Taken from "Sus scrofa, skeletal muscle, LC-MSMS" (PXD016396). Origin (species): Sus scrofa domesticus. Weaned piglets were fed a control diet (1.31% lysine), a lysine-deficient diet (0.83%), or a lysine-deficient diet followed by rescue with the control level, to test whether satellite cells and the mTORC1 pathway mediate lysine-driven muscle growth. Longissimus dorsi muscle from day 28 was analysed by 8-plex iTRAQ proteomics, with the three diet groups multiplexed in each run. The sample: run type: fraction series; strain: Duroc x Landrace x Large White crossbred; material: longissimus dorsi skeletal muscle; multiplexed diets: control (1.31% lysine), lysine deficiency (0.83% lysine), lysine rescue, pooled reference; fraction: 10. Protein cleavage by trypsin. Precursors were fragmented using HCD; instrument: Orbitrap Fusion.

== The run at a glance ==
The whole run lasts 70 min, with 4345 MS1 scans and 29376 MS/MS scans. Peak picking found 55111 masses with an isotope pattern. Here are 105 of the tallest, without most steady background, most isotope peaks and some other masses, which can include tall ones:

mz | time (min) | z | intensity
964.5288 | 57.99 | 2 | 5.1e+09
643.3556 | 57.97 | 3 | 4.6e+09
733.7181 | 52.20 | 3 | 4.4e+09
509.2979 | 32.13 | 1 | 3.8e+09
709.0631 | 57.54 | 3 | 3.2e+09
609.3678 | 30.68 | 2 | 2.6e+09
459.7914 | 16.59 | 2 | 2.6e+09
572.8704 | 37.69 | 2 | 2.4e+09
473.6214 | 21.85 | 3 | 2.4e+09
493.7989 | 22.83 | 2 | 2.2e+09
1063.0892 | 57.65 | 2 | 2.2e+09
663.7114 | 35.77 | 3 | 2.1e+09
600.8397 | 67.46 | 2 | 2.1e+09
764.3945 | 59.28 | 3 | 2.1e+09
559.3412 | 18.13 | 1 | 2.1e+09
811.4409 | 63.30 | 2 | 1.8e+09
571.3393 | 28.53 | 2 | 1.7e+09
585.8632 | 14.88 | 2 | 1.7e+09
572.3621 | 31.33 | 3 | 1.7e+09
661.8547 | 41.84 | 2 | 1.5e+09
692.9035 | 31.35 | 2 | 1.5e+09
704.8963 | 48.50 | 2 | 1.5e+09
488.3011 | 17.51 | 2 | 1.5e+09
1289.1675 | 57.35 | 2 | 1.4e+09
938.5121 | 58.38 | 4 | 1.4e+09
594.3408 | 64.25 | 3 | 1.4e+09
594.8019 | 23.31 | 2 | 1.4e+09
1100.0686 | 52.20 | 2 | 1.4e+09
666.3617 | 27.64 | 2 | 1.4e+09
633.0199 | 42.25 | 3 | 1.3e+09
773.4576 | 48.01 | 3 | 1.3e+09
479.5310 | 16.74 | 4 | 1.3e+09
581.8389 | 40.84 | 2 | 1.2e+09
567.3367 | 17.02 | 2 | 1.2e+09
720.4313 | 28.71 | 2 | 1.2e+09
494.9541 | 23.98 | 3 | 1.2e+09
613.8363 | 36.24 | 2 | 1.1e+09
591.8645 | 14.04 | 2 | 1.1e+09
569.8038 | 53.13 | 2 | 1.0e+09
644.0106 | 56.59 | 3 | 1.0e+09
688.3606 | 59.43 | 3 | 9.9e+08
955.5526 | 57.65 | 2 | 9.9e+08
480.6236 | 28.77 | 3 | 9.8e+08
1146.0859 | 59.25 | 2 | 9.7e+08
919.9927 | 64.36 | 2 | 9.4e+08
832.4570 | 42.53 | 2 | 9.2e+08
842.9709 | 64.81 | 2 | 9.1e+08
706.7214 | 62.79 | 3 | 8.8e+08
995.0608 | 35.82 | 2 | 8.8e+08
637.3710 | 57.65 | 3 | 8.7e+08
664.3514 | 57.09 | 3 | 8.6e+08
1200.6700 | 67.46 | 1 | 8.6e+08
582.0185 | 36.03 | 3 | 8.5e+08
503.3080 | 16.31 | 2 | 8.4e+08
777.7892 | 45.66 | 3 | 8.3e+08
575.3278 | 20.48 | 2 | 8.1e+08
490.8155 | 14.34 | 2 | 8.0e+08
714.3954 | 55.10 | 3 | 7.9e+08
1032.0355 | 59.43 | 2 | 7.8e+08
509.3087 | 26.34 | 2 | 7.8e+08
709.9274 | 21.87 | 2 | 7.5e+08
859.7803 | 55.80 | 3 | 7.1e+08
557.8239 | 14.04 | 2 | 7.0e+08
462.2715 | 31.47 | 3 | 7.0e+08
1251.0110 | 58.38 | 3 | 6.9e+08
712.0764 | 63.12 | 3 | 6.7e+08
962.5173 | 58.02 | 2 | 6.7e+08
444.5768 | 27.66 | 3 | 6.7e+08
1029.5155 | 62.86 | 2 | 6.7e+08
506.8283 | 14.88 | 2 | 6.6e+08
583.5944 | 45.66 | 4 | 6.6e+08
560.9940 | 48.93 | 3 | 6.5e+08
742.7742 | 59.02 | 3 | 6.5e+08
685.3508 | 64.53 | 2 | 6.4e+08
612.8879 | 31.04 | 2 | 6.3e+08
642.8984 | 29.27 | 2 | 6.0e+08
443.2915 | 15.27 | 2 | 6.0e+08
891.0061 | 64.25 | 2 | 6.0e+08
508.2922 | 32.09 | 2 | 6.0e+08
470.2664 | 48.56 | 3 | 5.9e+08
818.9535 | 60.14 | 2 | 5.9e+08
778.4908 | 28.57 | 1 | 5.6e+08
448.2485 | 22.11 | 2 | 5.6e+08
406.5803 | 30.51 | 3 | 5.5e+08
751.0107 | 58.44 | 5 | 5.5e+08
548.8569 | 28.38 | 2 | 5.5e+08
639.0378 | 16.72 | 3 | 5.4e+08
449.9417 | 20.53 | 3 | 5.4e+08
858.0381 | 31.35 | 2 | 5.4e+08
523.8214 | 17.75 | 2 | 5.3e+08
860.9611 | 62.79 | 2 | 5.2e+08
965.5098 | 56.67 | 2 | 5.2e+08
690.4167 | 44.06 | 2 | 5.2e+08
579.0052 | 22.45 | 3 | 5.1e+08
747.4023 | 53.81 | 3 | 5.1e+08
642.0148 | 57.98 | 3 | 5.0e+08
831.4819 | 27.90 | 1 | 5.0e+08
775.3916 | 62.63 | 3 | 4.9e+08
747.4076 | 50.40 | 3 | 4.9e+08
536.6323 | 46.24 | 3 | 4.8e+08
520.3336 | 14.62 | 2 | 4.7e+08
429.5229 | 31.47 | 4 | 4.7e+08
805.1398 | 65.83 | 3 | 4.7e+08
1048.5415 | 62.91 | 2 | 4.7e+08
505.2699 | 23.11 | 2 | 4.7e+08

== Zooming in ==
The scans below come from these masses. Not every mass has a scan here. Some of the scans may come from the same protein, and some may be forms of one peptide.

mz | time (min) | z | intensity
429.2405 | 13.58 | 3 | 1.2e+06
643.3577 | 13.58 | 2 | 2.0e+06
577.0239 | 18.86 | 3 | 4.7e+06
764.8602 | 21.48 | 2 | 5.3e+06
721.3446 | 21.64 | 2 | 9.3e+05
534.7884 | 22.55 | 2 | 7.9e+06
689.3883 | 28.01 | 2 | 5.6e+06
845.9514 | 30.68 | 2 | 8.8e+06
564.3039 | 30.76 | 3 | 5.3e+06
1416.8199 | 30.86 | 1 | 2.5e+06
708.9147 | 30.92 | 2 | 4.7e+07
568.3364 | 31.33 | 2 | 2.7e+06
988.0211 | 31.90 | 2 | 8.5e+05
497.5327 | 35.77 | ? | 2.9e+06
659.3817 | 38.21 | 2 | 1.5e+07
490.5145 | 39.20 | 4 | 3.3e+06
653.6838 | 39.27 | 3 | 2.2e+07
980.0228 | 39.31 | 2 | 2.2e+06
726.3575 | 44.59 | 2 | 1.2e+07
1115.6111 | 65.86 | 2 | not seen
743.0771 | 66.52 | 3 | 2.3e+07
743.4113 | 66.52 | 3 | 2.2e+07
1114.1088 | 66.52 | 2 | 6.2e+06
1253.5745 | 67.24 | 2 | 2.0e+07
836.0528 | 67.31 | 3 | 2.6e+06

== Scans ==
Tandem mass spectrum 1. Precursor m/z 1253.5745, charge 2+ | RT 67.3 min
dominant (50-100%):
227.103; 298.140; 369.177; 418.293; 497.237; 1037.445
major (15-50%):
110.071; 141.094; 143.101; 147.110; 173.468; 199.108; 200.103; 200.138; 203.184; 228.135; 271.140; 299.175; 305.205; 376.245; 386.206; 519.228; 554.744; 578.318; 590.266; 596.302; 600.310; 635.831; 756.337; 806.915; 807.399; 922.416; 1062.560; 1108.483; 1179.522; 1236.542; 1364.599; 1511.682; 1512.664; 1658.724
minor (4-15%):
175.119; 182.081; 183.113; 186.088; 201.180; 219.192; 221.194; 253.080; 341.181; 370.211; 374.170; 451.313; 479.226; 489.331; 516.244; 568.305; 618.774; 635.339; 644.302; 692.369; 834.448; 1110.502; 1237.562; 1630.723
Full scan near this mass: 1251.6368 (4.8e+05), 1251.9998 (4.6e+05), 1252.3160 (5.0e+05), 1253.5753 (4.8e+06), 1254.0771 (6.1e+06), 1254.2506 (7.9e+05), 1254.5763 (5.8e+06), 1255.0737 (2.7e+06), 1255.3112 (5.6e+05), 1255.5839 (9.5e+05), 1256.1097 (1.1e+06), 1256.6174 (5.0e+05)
What it could be:
1) [iTRAQ8plex]-LC[Carbamidomethyl]GGDDDAAGQFFPEAAQVAY (prob. 99%)
From: Annexin (A0A8D0RSK3)
Peak assignments: y1 = 182.081; b1 = 418.293; b2 = 578.318; b3 = 635.339; b4 = 692.369; b5 = 807.399; b6 = 922.416; b7 = 1037.445; b8 = 1108.483; b9 = 1179.522; b10 = 1236.542; b11 = 1364.599; b12 = 1511.682; b13 = 1658.724; int(AAG) = 200.103; int(AAQ) = 271.140; int(PEA) = 298.140; int(PEAA) = 369.177; int(FPE) = 374.170; int(PEAAQ) = 497.237; int(PEAAQV) = 596.302

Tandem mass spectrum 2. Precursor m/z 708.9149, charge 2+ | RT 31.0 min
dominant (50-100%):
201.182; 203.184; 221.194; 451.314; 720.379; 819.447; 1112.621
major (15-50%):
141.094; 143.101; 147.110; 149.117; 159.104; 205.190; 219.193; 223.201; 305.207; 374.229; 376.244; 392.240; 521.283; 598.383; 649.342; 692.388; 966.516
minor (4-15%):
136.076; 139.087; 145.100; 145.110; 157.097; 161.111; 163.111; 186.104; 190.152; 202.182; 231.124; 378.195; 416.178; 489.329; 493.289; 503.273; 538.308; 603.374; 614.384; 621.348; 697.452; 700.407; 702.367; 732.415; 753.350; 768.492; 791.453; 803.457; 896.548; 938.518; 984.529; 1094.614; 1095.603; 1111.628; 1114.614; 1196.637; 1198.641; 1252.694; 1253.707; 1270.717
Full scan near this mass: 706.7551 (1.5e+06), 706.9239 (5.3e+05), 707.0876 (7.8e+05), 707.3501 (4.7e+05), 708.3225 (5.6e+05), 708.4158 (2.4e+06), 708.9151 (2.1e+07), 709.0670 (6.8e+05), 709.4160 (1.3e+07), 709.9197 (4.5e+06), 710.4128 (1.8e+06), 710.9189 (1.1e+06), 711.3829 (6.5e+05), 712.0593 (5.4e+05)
What it could be:
1) [iTRAQ8plex]-AINEAYK[iTRAQ8plex] (prob. 90%)
From: Annexin (A0A8D0RSK3)
Peak assignments: y1 = 451.314; y2 = 614.384; b1 = 376.244; b2 = 489.329; b3 = 603.374; b4 = 732.415; b5 = 803.457; b6 = 966.516; a6 = 938.518; parent-NH3++ = 700.407; immonium Y = 136.076

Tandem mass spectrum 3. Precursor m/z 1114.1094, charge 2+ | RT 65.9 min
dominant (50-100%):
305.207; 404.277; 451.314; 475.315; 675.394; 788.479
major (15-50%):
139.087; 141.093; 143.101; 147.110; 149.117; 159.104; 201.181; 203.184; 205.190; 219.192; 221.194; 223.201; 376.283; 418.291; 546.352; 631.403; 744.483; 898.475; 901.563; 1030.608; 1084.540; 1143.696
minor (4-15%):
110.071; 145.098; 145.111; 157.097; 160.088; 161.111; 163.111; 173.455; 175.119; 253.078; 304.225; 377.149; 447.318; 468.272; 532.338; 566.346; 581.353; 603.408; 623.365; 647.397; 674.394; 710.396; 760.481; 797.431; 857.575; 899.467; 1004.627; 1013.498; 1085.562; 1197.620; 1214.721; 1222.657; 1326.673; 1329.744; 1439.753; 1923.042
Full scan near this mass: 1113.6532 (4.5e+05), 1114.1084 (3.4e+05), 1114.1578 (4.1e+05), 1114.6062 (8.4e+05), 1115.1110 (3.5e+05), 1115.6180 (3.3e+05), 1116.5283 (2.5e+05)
What it could be:
1) [iTRAQ8plex]-VAAEILEIADTSSGDK[iTRAQ8plex] (prob. 99%)
From: Annexin (A0A8D0RSK3)
Peak assignments: y1 = 451.314; y2 = 566.346; y3 = 623.365; y4 = 710.396; y5 = 797.431; y6 = 898.475; y7 = 1013.498; y8 = 1084.540; y9 = 1197.620; y10 = 1326.673; y11 = 1439.753; b1 = 404.277; b2 = 475.315; b3 = 546.352; b4 = 675.394; b5 = 788.479; b6 = 901.563; b7 = 1030.608; b8 = 1143.696; b9 = 1214.721; b10 = 1329.744; a1 = 376.283; a2 = 447.318; a4 = 647.397; a5 = 760.481

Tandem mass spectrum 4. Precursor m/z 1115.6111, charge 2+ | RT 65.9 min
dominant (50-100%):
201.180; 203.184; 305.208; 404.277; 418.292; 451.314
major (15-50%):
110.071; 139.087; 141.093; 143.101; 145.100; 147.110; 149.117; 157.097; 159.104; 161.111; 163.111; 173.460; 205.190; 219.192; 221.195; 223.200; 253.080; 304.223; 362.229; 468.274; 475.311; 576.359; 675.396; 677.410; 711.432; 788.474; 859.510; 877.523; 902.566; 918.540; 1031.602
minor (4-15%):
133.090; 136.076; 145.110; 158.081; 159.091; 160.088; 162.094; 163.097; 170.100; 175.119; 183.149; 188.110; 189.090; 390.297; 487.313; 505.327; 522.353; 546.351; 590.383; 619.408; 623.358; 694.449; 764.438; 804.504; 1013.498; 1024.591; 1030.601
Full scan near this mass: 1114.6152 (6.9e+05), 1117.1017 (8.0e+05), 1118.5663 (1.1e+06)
What it could be:
1) [iTRAQ8plex]-VAAEILEIADTSSGDK[iTRAQ8plex] via the M+3 peak (prob. 90%)
From: Annexin (A0A8D0RSK3)
Peak assignments: y1 = 451.314; y3 = 623.358; y7 = 1013.498; b1 = 404.277; b2 = 475.311; b3 = 546.351; b4 = 675.396; b5 = 788.474; b7 = 1030.601; whole tag = 305.208; b7 isotope = 1031.602
Probable second peptide in the scan: [iTRAQ8plex]-ISATSIFFESMPYK[iTRAQ8plex] (2+, m/z 1115.11): b2 = 505.327; b3 = 576.359; b4 = 677.410; y3 = 711.432; b5 = 764.438; b6 = 877.523; b7 = 1024.591

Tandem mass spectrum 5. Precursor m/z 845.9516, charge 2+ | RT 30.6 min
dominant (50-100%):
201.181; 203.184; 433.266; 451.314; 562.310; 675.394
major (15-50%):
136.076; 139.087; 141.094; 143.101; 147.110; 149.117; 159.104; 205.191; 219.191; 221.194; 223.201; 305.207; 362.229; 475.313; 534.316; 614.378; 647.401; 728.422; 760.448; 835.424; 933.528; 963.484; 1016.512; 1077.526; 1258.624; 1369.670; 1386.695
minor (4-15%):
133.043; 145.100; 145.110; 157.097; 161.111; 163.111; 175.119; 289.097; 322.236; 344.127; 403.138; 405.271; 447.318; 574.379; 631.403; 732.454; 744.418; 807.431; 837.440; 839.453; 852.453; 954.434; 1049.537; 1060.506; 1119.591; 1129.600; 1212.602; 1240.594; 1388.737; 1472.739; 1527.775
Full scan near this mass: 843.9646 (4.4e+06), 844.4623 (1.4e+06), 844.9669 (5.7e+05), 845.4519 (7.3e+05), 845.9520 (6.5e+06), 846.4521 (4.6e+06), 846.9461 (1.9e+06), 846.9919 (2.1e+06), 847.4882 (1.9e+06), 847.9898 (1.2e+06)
What it could be:
1) [iTRAQ8plex]-QEIC[Carbamidomethyl]QNYK[iTRAQ8plex] (prob. 99%)
From: Annexin (A0A8D0RSK3)
Peak assignments: y1 = 451.314; y2 = 614.378; y3 = 728.422; y5 = 1016.512; y6 = 1129.600; y7 = 1258.624; b1 = 433.266; b2 = 562.310; b3 = 675.394; b4 = 835.424; b5 = 963.484; b6 = 1077.526; b7 = 1240.594; y4-NH3 = 839.453; b6-NH3 = 1060.506; a1 = 405.271; a2 = 534.316; a3 = 647.401; a4 = 807.431; a6 = 1049.537; parent-NH3++ = 837.440; int(C[Carbamidomethyl]Q) = 289.097; int(C[Carbamidomethyl]QN) = 403.138; immonium C(cam) = 133.043; immonium Y = 136.076

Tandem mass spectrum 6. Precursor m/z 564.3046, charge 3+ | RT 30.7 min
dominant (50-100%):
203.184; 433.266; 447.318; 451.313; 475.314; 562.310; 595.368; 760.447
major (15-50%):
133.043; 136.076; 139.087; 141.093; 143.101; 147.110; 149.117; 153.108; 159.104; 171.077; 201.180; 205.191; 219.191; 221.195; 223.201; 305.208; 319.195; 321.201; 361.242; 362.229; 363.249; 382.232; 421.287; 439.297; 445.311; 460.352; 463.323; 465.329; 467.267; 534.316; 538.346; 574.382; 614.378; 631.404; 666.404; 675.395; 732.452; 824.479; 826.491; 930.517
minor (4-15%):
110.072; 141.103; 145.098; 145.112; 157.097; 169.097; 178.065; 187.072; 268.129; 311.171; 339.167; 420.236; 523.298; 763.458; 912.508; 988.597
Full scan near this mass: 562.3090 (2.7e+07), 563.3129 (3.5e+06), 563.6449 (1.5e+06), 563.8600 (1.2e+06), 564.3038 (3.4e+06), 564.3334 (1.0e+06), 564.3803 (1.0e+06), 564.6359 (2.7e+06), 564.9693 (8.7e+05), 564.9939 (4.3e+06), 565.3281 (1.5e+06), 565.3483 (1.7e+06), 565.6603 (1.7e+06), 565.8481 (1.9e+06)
Same neutral mass as scan 5, in a different charge state and at about the same time. Recurring here: that scan's b1, b2, b3, y1 and y2.
What it could be:
1) [iTRAQ8plex]-QEIC[Carbamidomethyl]QNYK[iTRAQ8plex] (prob. 98%)
From: Annexin (A0A8D0RSK3)
Peak assignments: y1 = 451.313; y2 = 614.378; b1 = 433.266; b2 = 562.310; b3 = 675.395; y4-NH3++ = 420.236; a2 = 534.316; immonium C(cam) = 133.043; immonium Y = 136.076; whole tag = 305.208

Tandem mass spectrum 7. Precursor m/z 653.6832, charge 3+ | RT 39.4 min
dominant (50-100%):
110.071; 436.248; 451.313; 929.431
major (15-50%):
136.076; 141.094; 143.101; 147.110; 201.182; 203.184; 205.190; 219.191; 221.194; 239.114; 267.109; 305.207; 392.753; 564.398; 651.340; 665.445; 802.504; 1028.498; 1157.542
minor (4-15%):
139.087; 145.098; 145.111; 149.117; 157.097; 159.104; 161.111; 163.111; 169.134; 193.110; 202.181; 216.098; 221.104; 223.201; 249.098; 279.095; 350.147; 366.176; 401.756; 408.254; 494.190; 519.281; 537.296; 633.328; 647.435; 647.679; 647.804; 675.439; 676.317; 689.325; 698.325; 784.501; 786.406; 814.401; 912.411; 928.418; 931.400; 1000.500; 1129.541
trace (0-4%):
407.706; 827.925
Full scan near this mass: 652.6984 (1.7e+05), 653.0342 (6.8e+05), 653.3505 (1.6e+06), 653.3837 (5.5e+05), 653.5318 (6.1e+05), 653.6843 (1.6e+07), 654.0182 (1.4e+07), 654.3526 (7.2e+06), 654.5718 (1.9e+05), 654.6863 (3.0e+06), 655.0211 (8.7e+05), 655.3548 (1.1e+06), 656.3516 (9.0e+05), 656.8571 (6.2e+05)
What it could be:
1) [iTRAQ8plex]-MTNYDVEHTIK[iTRAQ8plex] (prob. 99%)
From: Annexin (A0A8D0RSK3)
Peak assignments: y1 = 451.313; y2 = 564.398; y3 = 665.445; y4 = 802.504; y4++ = 401.756; b1 = 436.248; b2 = 537.296; b3 = 651.340; b4 = 814.401; b5 = 929.431; b6 = 1028.498; b7 = 1157.542; b8++ = 647.804; b9++ = 698.325; y3-H2O = 647.435; y4-H2O = 784.501; y4-H2O++ = 392.753; b2-H2O = 519.281; b3-H2O = 633.328; b5-NH3 = 912.411; b9-H2O++ = 689.325; a1 = 408.254; a4 = 786.406; a6 = 1000.500; a7 = 1129.541; parent-H2O+++ = 647.679; int(TN) = 216.098; int(HT-H2O) = 221.104; int(HT) = 239.114; int(EH-H2O) = 249.098; int(EH) = 267.109; int(YD) = 279.095; int(VEH) = 366.176; immonium H = 110.071; immonium Y = 136.076

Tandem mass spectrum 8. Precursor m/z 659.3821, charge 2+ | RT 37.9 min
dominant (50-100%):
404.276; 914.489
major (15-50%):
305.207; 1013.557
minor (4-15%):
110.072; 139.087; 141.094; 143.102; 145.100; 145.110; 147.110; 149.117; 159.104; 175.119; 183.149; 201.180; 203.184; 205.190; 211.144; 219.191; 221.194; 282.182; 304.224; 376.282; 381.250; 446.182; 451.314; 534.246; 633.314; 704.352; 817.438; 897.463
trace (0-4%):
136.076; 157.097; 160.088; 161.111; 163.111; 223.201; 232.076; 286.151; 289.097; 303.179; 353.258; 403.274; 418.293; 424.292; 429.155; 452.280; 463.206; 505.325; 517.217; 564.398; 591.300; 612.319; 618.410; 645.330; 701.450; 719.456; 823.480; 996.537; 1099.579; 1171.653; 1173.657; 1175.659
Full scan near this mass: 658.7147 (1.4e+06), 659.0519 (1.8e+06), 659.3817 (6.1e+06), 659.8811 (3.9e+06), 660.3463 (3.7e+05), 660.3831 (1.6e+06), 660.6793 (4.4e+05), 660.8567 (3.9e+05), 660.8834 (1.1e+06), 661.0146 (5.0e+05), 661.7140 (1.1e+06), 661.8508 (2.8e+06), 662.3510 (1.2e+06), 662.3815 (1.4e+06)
What it could be:
1) [iTRAQ8plex]-VPLAVAC[Carbamidomethyl]QR (prob. 99%)
From: Plectin (A0A8D0NHE9)
Peak assignments: y1 = 175.119; y2 = 303.179; y3 = 463.206; y4 = 534.246; y5 = 633.314; y6 = 704.352; y7 = 817.438; y8 = 914.489; y2-NH3 = 286.151; y3-NH3 = 446.182; y4-NH3 = 517.217; y8-NH3 = 897.463; a1 = 376.282; int(PL-CO) = 183.149; int(PL) = 211.144; int(AC[Carbamidomethyl]) = 232.076; int(PLA) = 282.182; int(C[Carbamidomethyl]Q) = 289.097; int(PLAV) = 381.250; int(PLAVAC[Carbamidomethyl]) = 612.319

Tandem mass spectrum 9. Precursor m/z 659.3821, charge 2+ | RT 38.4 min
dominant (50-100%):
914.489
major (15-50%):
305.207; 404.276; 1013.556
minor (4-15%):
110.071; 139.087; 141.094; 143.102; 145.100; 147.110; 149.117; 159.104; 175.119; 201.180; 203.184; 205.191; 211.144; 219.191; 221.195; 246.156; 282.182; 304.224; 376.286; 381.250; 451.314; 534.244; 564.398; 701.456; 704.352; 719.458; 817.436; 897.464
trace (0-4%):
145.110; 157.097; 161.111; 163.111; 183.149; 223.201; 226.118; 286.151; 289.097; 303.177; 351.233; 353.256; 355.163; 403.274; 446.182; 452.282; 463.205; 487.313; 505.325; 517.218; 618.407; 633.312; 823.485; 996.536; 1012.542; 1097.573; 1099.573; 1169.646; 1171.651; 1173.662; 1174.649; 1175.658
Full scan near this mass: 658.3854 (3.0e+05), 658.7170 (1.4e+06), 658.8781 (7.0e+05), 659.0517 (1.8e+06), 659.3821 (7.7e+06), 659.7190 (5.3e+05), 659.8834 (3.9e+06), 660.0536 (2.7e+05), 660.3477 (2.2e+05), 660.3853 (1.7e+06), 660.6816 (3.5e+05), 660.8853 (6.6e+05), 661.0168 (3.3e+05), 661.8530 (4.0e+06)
The same precursor as scan 8 and at about the same time. Recurring here: scan 8's y1, y2, y3, y4, y5, y6, y7 and y8.
What it could be:
1) [iTRAQ8plex]-VPLAVAC[Carbamidomethyl]QR (prob. 99%)
From: Plectin (A0A8D0NHE9)
Peak assignments: y1 = 175.119; y2 = 303.177; y3 = 463.205; y4 = 534.244; y5 = 633.312; y6 = 704.352; y7 = 817.436; y8 = 914.489; b1 = 404.276; y2-NH3 = 286.151; y3-NH3 = 446.182; y4-NH3 = 517.218; y8-NH3 = 897.464; a1 = 376.286; int(PL-CO) = 183.149; int(PL) = 211.144; int(PLA) = 282.182; int(C[Carbamidomethyl]Q) = 289.097; int(PLAV) = 381.250; int(PLAVA) = 452.282

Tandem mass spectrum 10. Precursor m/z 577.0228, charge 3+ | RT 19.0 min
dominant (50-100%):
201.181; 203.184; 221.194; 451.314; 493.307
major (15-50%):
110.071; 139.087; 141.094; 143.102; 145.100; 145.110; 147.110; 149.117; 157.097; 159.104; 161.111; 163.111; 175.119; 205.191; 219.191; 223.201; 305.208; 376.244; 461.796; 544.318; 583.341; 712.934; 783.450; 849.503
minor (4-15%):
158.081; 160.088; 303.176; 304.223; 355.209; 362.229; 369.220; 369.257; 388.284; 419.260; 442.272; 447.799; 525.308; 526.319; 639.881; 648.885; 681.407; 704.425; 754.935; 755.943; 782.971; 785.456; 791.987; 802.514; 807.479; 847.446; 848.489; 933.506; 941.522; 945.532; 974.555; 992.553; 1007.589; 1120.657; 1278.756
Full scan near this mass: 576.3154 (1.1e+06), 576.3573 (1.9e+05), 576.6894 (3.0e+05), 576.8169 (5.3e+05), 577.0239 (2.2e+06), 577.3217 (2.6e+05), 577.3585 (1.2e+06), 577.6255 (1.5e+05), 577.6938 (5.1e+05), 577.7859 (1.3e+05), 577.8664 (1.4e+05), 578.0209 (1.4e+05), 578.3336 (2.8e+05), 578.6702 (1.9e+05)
What it could be:
1) [iTRAQ8plex]-K[iTRAQ8plex]GQENLK[iTRAQ8plex] (prob. 85%)
2) another sequence or form (prob. 15%)
From: Striatin-4 (STRN4, A0A287A4V5)
Peak assignments: y1 = 451.314; y4 = 807.479; y6 = 992.553; b1++ = 369.257; b3++ = 461.796; b4++ = 526.319; b5++ = 583.341; b6 = 1278.756; b6++ = 639.881; y6-H2O = 974.555; whole tag = 305.208

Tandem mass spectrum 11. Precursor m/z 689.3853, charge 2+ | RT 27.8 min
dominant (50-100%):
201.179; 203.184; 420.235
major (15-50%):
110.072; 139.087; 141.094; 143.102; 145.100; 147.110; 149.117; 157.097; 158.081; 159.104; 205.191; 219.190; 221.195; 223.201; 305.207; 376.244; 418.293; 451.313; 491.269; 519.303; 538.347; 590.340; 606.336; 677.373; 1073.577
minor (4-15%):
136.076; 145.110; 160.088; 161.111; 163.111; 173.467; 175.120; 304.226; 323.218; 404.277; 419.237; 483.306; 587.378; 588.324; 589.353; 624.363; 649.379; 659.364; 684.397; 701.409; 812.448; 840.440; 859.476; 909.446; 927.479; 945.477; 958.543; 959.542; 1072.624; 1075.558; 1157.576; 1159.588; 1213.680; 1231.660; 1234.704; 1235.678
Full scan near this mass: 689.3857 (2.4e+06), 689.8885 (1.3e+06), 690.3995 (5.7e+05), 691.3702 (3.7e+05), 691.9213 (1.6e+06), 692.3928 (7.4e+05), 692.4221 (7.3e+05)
What it could be:
1) [iTRAQ8plex]-DVSAYSK[iTRAQ8plex] (prob. 90%)
From: Plectin (A0A8D0NHE9)
Peak assignments: y1 = 451.313; y2 = 538.347; y3 = 701.409; y5 = 859.476; y6 = 958.543; b1 = 420.235; b2 = 519.303; b3 = 606.336; b4 = 677.373; b5 = 840.440; b6 = 927.479; b3-H2O = 588.324; b4-H2O = 659.364; b6-H2O = 909.446; a4 = 649.379; immonium Y = 136.076; y6 isotope = 959.542

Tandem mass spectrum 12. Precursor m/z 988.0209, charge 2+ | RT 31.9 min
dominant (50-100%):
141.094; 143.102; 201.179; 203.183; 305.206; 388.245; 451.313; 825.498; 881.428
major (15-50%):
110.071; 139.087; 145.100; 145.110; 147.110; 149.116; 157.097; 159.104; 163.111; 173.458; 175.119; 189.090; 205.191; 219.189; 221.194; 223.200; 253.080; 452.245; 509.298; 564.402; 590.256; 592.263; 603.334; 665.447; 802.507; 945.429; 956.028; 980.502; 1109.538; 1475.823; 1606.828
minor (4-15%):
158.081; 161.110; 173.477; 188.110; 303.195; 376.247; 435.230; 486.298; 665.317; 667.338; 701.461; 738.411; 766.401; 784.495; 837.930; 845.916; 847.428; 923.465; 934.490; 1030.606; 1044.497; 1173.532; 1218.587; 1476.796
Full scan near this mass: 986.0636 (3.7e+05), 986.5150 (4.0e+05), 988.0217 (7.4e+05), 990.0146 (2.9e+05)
Relative to scan 7, this peptide measures about 16.00 Da heavier. Recurring here: scan 7's y1, y2, y3 and y4. Shifted by that mass: that scan's b1 to 452.245, b3 to 667.338, b5 to 945.429, b6 to 1044.497, b7 to 1173.532.
What it could be:
1) [iTRAQ8plex]-M[Oxidation]TNYDVEHTIK[iTRAQ8plex] (prob. 99%)
From: Annexin (A0A8D0RSK3)
Peak assignments: y1 = 451.313; y2 = 564.402; y3 = 665.447; y4 = 802.507; y6 = 1030.606; b1 = 452.245; b3 = 667.338; b5 = 945.429; b6 = 1044.497; b7 = 1173.532; y4-H2O = 784.495; b3-CH4SO = 603.334; b4-CH4SO = 766.401; b5-CH4SO = 881.428; b6-CH4SO = 980.502; b7-CH4SO = 1109.538; parent-CH4SO++ = 956.028; immonium H = 110.071

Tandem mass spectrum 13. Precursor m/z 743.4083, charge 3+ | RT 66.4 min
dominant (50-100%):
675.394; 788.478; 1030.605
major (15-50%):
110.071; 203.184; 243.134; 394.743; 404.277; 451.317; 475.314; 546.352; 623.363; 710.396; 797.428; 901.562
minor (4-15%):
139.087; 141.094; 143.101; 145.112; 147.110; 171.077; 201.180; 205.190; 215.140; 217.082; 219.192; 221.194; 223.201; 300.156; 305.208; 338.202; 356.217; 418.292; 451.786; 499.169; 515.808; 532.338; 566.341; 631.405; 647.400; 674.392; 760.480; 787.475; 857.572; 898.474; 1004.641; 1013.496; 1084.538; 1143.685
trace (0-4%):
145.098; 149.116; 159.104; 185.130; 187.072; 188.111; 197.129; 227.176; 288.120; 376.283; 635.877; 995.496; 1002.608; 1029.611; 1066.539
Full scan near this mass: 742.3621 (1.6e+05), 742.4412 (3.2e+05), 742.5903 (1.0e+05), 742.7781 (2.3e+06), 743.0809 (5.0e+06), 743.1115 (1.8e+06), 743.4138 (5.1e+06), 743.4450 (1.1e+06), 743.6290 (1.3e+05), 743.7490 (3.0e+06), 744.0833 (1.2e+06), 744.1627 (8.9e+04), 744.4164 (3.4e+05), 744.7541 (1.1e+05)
What it could be:
1) [iTRAQ8plex]-VAAEILEIADTSSGDK[iTRAQ8plex] via the M+1 peak (prob. 99%)
From: Annexin (A0A8D0RSK3)
Peak assignments: y1 = 451.317; y2 = 566.341; y3 = 623.363; y4 = 710.396; y5 = 797.428; y6 = 898.474; y7 = 1013.496; y8 = 1084.538; b1 = 404.277; b2 = 475.314; b3 = 546.352; b4 = 675.394; b5 = 788.478; b6 = 901.562; b7 = 1030.605; b8 = 1143.685; y7-H2O = 995.496; a1 = 376.283; a4 = 647.400; a5 = 760.480; a7 = 1002.608; int(AD) = 187.072; int(EI-CO) = 215.140; int(DT) = 217.082; int(IL) = 227.176; int(EI) = 243.134; int(ADT) = 288.120; int(IAD) = 300.156; int(EIL) = 356.217

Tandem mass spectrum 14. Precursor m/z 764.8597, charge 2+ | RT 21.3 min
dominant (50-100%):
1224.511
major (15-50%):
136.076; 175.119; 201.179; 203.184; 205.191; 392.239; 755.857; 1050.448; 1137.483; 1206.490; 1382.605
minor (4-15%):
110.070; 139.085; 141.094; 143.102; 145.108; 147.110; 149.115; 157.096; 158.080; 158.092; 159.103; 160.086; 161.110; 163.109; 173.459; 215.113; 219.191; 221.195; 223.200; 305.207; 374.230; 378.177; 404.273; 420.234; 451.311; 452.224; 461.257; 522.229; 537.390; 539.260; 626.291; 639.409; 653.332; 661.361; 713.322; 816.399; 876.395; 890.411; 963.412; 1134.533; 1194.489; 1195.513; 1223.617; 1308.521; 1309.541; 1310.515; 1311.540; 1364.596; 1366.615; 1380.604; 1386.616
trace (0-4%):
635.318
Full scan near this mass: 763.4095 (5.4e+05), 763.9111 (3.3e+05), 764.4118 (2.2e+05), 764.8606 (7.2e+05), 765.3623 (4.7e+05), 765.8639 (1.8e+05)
What it could be:
1) [iTRAQ8plex]-SSSSYSSSGYGR (prob. 99%)
From: Plectin (A0A8D0NHE9)
Peak assignments: y1 = 175.119; y4 = 452.224; y5 = 539.260; y6 = 626.291; y7 = 713.322; y8 = 876.395; y9 = 963.412; y10 = 1050.448; y11 = 1137.483; b1 = 392.239; b4 = 653.332; b5 = 816.399; b9 = 1134.533; y1-NH3 = 158.092; y2-NH3 = 215.113; y3-NH3 = 378.177; y5-NH3 = 522.229; b4-H2O = 635.318; parent-H2O++ = 755.857; immonium Y = 136.076

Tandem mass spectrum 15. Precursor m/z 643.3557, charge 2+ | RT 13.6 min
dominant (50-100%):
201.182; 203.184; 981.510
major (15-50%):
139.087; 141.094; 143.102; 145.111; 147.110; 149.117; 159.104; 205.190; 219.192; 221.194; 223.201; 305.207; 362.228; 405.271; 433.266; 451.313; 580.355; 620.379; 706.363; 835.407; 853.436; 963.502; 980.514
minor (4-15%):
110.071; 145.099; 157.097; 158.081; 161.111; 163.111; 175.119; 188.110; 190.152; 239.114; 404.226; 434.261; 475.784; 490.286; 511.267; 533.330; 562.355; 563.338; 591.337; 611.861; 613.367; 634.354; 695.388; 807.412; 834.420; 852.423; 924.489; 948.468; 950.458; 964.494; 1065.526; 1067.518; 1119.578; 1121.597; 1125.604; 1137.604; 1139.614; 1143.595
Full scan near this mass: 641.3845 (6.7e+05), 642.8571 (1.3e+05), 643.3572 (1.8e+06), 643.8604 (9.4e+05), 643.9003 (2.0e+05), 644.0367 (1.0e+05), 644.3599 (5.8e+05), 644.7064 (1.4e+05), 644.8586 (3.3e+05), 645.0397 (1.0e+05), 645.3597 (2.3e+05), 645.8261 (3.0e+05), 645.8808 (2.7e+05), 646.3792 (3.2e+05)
What it could be:
1) [iTRAQ8plex]-GAGTDEK[iTRAQ8plex] (prob. 99%)
From: Annexin (A0A8D0RSK3)
Peak assignments: y1 = 451.313; y2 = 580.355; y3 = 695.388; y5 = 853.436; y6 = 924.489; b1 = 362.228; b2 = 433.266; b3 = 490.286; b4 = 591.337; b5 = 706.363; b6 = 835.407; y2-H2O = 562.355; y2-NH3 = 563.338; a2 = 405.271; a6 = 807.412; parent-H2O++ = 634.354

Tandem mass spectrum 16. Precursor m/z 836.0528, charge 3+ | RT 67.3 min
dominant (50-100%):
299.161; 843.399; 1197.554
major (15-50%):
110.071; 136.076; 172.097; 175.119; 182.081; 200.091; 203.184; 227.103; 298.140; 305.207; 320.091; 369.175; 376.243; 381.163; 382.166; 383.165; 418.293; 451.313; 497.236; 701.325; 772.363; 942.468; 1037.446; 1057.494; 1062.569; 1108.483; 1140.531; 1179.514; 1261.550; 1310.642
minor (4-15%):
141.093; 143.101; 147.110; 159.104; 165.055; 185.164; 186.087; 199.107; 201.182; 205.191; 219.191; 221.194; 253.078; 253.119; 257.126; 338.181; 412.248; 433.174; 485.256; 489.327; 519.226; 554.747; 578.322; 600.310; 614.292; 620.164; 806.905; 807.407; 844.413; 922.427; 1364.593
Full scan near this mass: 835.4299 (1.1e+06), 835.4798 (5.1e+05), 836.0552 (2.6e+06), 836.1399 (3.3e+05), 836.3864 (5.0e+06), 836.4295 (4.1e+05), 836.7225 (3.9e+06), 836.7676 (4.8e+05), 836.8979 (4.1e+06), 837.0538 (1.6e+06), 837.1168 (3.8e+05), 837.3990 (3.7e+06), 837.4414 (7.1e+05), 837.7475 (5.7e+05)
Same neutral mass as scan 1, in a different charge state and at about the same time. Shared peaks include scan 1's b2, b5, b6, b7, b8, b9, b11 and y1.
What it could be:
1) [iTRAQ8plex]-LC[Carbamidomethyl]GGDDDAAGQFFPEAAQVAY (prob. 99%)
From: Annexin (A0A8D0RSK3)
Peak assignments: y1 = 182.081; y2 = 253.119; b1 = 418.293; b2 = 578.322; b5 = 807.407; b6 = 922.427; b7 = 1037.446; b8 = 1108.483; b9 = 1179.514; b11 = 1364.593; immonium Y = 136.076

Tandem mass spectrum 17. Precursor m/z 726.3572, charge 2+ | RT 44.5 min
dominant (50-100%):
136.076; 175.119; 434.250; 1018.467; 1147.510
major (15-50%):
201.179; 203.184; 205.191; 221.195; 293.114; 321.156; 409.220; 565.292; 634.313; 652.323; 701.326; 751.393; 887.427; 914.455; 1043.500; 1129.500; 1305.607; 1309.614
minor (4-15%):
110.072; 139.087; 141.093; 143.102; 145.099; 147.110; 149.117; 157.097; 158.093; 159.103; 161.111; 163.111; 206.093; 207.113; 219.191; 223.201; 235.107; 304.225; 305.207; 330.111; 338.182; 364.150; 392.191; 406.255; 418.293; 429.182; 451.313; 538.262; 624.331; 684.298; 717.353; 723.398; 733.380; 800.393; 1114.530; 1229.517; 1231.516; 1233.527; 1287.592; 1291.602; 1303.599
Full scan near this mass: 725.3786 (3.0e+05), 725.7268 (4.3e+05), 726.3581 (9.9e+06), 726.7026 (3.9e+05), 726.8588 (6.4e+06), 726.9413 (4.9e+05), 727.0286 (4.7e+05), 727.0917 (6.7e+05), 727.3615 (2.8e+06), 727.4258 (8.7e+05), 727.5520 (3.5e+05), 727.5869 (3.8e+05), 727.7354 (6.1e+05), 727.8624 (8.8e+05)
What it could be:
1) [iTRAQ8plex]-EMSVYEAYR (prob. 99%)
From: Plectin (A0A8D0NHE9)
Peak assignments: y1 = 175.119; y2 = 338.182; y3 = 409.220; y4 = 538.262; y5 = 701.326; y6 = 800.393; y7 = 887.427; y8 = 1018.467; b1 = 434.250; b2 = 565.292; b3 = 652.323; b4 = 751.393; b5 = 914.455; b6 = 1043.500; b7 = 1114.530; y1-NH3 = 158.093; y2-NH3 = 321.156; y3-NH3 = 392.191; y5-NH3 = 684.298; b3-H2O = 634.313; b4-H2O = 733.380; a1 = 406.255; a3 = 624.331; a4 = 723.398; parent-H2O++ = 717.353; int(AY-CO) = 207.113; int(AY) = 235.107; int(YE) = 293.114; int(YEA) = 364.150; immonium Y = 136.076

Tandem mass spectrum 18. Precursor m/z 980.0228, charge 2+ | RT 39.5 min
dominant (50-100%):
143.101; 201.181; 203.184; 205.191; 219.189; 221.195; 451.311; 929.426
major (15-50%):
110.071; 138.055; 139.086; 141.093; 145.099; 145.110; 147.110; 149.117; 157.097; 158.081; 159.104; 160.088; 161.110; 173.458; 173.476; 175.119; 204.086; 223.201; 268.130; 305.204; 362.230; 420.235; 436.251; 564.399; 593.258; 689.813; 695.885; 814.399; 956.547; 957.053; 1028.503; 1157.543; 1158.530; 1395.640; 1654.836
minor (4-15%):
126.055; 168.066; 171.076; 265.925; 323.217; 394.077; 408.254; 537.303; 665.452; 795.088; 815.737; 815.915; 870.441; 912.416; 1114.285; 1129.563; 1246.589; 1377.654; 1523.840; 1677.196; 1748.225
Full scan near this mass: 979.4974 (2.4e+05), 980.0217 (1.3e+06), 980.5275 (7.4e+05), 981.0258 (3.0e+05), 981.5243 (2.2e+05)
Same neutral mass as scan 7, at another charge and at about the same time. Shared peaks include that scan's b2, b4, b5, b6, b7, y1, y2 and y3.
What it could be:
1) [iTRAQ8plex]-MTNYDVEHTIK[iTRAQ8plex] (prob. 99%)
From: Annexin (A0A8D0RSK3)
Peak assignments: y1 = 451.311; y2 = 564.399; y3 = 665.452; b1 = 436.251; b2 = 537.303; b4 = 814.399; b5 = 929.426; b6 = 1028.503; b7 = 1157.543; b9 = 1395.640; b5-NH3 = 912.416; b9-H2O = 1377.654; b9-NH3++ = 689.813; a1 = 408.254; immonium H = 110.071

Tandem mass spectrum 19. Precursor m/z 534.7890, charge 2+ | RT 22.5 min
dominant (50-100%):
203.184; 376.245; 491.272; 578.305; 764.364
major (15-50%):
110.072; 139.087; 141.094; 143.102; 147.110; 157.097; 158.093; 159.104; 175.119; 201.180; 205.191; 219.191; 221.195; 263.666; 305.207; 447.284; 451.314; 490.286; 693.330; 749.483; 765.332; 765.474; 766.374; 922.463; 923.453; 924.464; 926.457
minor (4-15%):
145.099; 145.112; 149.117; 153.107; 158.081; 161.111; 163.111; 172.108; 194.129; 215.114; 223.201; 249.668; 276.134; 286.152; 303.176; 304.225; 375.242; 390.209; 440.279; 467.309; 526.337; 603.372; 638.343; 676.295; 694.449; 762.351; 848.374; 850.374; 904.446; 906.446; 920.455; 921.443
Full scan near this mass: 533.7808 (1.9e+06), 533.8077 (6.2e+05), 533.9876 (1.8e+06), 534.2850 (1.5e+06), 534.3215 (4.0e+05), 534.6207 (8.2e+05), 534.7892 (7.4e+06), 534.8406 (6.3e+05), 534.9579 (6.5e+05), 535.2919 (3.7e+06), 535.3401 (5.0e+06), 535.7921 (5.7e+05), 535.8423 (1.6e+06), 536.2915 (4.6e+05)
What it could be:
1) [iTRAQ8plex]-ADFQAGR (prob. 95%)
From: Plectin (A0A8D0NHE9)
Peak assignments: y1 = 175.119; y3 = 303.176; y5 = 578.305; y6 = 693.330; b1 = 376.245; b2 = 491.272; b3 = 638.343; y1-NH3 = 158.093; y2-NH3 = 215.114; y3-NH3 = 286.152; y6-NH3 = 676.295

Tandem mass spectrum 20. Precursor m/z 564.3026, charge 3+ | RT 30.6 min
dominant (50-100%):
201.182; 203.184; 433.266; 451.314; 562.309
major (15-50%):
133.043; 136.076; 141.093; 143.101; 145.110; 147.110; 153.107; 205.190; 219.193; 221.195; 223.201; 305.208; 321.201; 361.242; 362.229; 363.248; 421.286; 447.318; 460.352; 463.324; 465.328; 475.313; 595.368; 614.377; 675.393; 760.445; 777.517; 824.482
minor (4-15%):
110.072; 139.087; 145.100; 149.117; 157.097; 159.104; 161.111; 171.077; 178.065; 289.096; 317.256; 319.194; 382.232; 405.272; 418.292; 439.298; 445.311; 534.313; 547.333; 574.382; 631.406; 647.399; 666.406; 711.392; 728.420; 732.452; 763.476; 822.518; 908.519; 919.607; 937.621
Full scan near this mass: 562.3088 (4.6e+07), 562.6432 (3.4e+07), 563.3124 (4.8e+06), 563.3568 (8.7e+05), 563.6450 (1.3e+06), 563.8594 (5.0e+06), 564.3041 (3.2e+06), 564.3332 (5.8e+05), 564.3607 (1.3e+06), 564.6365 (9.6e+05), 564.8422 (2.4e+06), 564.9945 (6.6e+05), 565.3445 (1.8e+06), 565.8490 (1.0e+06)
The same neutral mass as scan 5, at another charge and at about the same time. Recurring here: scan 5's b1, b2, b3, y1, y2 and y3.
What it could be:
1) [iTRAQ8plex]-QEIC[Carbamidomethyl]QNYK[iTRAQ8plex] (prob. 99%)
From: Annexin (A0A8D0RSK3)
Peak assignments: y1 = 451.314; y2 = 614.377; y3 = 728.420; b1 = 433.266; b2 = 562.309; b3 = 675.393; y3-NH3 = 711.392; a1 = 405.272; a2 = 534.313; a3 = 647.399; immonium C(cam) = 133.043; immonium Y = 136.076; whole tag = 305.208

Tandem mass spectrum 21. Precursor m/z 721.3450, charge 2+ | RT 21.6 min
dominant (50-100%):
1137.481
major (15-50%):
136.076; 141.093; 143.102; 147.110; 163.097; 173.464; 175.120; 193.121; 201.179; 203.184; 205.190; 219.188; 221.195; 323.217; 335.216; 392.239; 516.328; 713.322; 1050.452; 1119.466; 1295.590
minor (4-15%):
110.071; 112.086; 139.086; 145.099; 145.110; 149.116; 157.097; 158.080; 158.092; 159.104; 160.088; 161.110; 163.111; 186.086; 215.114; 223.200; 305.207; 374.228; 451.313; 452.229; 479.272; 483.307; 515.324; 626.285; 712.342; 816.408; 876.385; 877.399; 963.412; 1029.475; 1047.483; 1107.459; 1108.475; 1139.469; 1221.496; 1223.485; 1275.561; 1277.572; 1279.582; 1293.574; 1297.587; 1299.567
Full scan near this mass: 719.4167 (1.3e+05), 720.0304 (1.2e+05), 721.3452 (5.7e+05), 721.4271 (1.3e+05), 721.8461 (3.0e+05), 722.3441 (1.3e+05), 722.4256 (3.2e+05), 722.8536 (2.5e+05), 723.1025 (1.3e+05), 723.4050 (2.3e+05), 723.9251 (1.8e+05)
Compared with scan 14, this peptide measures about 87.03 Da lighter. Recurring here: that scan's b1, y1, y4, y6, y7, y8, y9 and y10. Moved by the same mass: that scan's b9 to 1047.483 (b8 here).
What it could be:
1) [iTRAQ8plex]-SSSYSSSGYGR (prob. 99%)
From: Plectin (A0A8D0NHE9)
Peak assignments: y1 = 175.120; y4 = 452.229; y6 = 626.285; y7 = 713.322; y8 = 876.385; y9 = 963.412; y10 = 1050.452; b1 = 392.239; b2 = 479.272; b5 = 816.408; b8 = 1047.483; y1-NH3 = 158.092; y2-NH3 = 215.114; b8-H2O = 1029.475; parent-H2O++ = 712.342; immonium R-NH3 = 112.086; immonium Y = 136.076

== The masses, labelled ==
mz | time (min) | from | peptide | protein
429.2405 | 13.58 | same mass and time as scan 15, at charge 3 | [iTRAQ8plex]-GAGTDEK[iTRAQ8plex] | Annexin (A0A8D0RSK3)
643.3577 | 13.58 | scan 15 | [iTRAQ8plex]-GAGTDEK[iTRAQ8plex] | Annexin (A0A8D0RSK3)
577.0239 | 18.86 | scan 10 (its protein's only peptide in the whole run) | [iTRAQ8plex]-K[iTRAQ8plex]GQENLK[iTRAQ8plex] | STRN4 (rests on one peptide)
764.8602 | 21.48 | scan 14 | [iTRAQ8plex]-SSSSYSSSGYGR | Plectin (A0A8D0NHE9)
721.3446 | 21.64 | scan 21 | [iTRAQ8plex]-SSSYSSSGYGR | Plectin (A0A8D0NHE9)
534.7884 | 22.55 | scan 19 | [iTRAQ8plex]-ADFQAGR | Plectin (A0A8D0NHE9)
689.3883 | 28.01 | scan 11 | [iTRAQ8plex]-DVSAYSK[iTRAQ8plex] | Plectin (A0A8D0NHE9)
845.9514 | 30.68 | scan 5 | [iTRAQ8plex]-QEIC[Carbamidomethyl]QNYK[iTRAQ8plex] | Annexin (A0A8D0RSK3)
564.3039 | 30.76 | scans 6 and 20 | [iTRAQ8plex]-QEIC[Carbamidomethyl]QNYK[iTRAQ8plex] | Annexin (A0A8D0RSK3)
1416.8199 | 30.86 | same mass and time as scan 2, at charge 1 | [iTRAQ8plex]-AINEAYK[iTRAQ8plex] | Annexin (A0A8D0RSK3)
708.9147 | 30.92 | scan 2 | [iTRAQ8plex]-AINEAYK[iTRAQ8plex] | Annexin (A0A8D0RSK3)
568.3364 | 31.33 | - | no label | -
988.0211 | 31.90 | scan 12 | [iTRAQ8plex]-M[Oxidation]TNYDVEHTIK[iTRAQ8plex] | Annexin (A0A8D0RSK3)
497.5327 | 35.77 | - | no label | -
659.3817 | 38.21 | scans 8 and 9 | [iTRAQ8plex]-VPLAVAC[Carbamidomethyl]QR | Plectin (A0A8D0NHE9)
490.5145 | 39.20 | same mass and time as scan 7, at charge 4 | [iTRAQ8plex]-MTNYDVEHTIK[iTRAQ8plex] | Annexin (A0A8D0RSK3)
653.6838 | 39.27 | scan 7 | [iTRAQ8plex]-MTNYDVEHTIK[iTRAQ8plex] | Annexin (A0A8D0RSK3)
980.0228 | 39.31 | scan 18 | [iTRAQ8plex]-MTNYDVEHTIK[iTRAQ8plex] | Annexin (A0A8D0RSK3)
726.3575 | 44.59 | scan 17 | [iTRAQ8plex]-EMSVYEAYR | Plectin (A0A8D0NHE9)
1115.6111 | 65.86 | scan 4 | [iTRAQ8plex]-VAAEILEIADTSSGDK[iTRAQ8plex] via the M+3 peak | Annexin (A0A8D0RSK3)
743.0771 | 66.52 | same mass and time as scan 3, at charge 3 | [iTRAQ8plex]-VAAEILEIADTSSGDK[iTRAQ8plex] | Annexin (A0A8D0RSK3)
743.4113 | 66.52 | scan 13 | [iTRAQ8plex]-VAAEILEIADTSSGDK[iTRAQ8plex] via the M+1 peak | Annexin (A0A8D0RSK3)
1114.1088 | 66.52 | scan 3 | [iTRAQ8plex]-VAAEILEIADTSSGDK[iTRAQ8plex] | Annexin (A0A8D0RSK3)
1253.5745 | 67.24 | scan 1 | [iTRAQ8plex]-LC[Carbamidomethyl]GGDDDAAGQFFPEAAQVAY | Annexin (A0A8D0RSK3)
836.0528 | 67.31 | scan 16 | [iTRAQ8plex]-LC[Carbamidomethyl]GGDDDAAGQFFPEAAQVAY | Annexin (A0A8D0RSK3)

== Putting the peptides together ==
- Scans 1, 2, 3, 4, 5, 6, 7, 12, 13, 15, 16, 18 and 20: 6 peptides of Annexin (A0A8D0RSK3). These scans cover residues 59-66, 323-343, 453-459, 475-481, 528-543 and 572-582 of its 676 residues.
- Scans 8, 9, 11, 14, 17, 19 and 21: 6 peptides of Plectin (A0A8D0NHE9). These scans cover residues 4242-4250, 4365-4371, 4910-4918, 5186-5192 and 5277-5288 of its 5470 residues.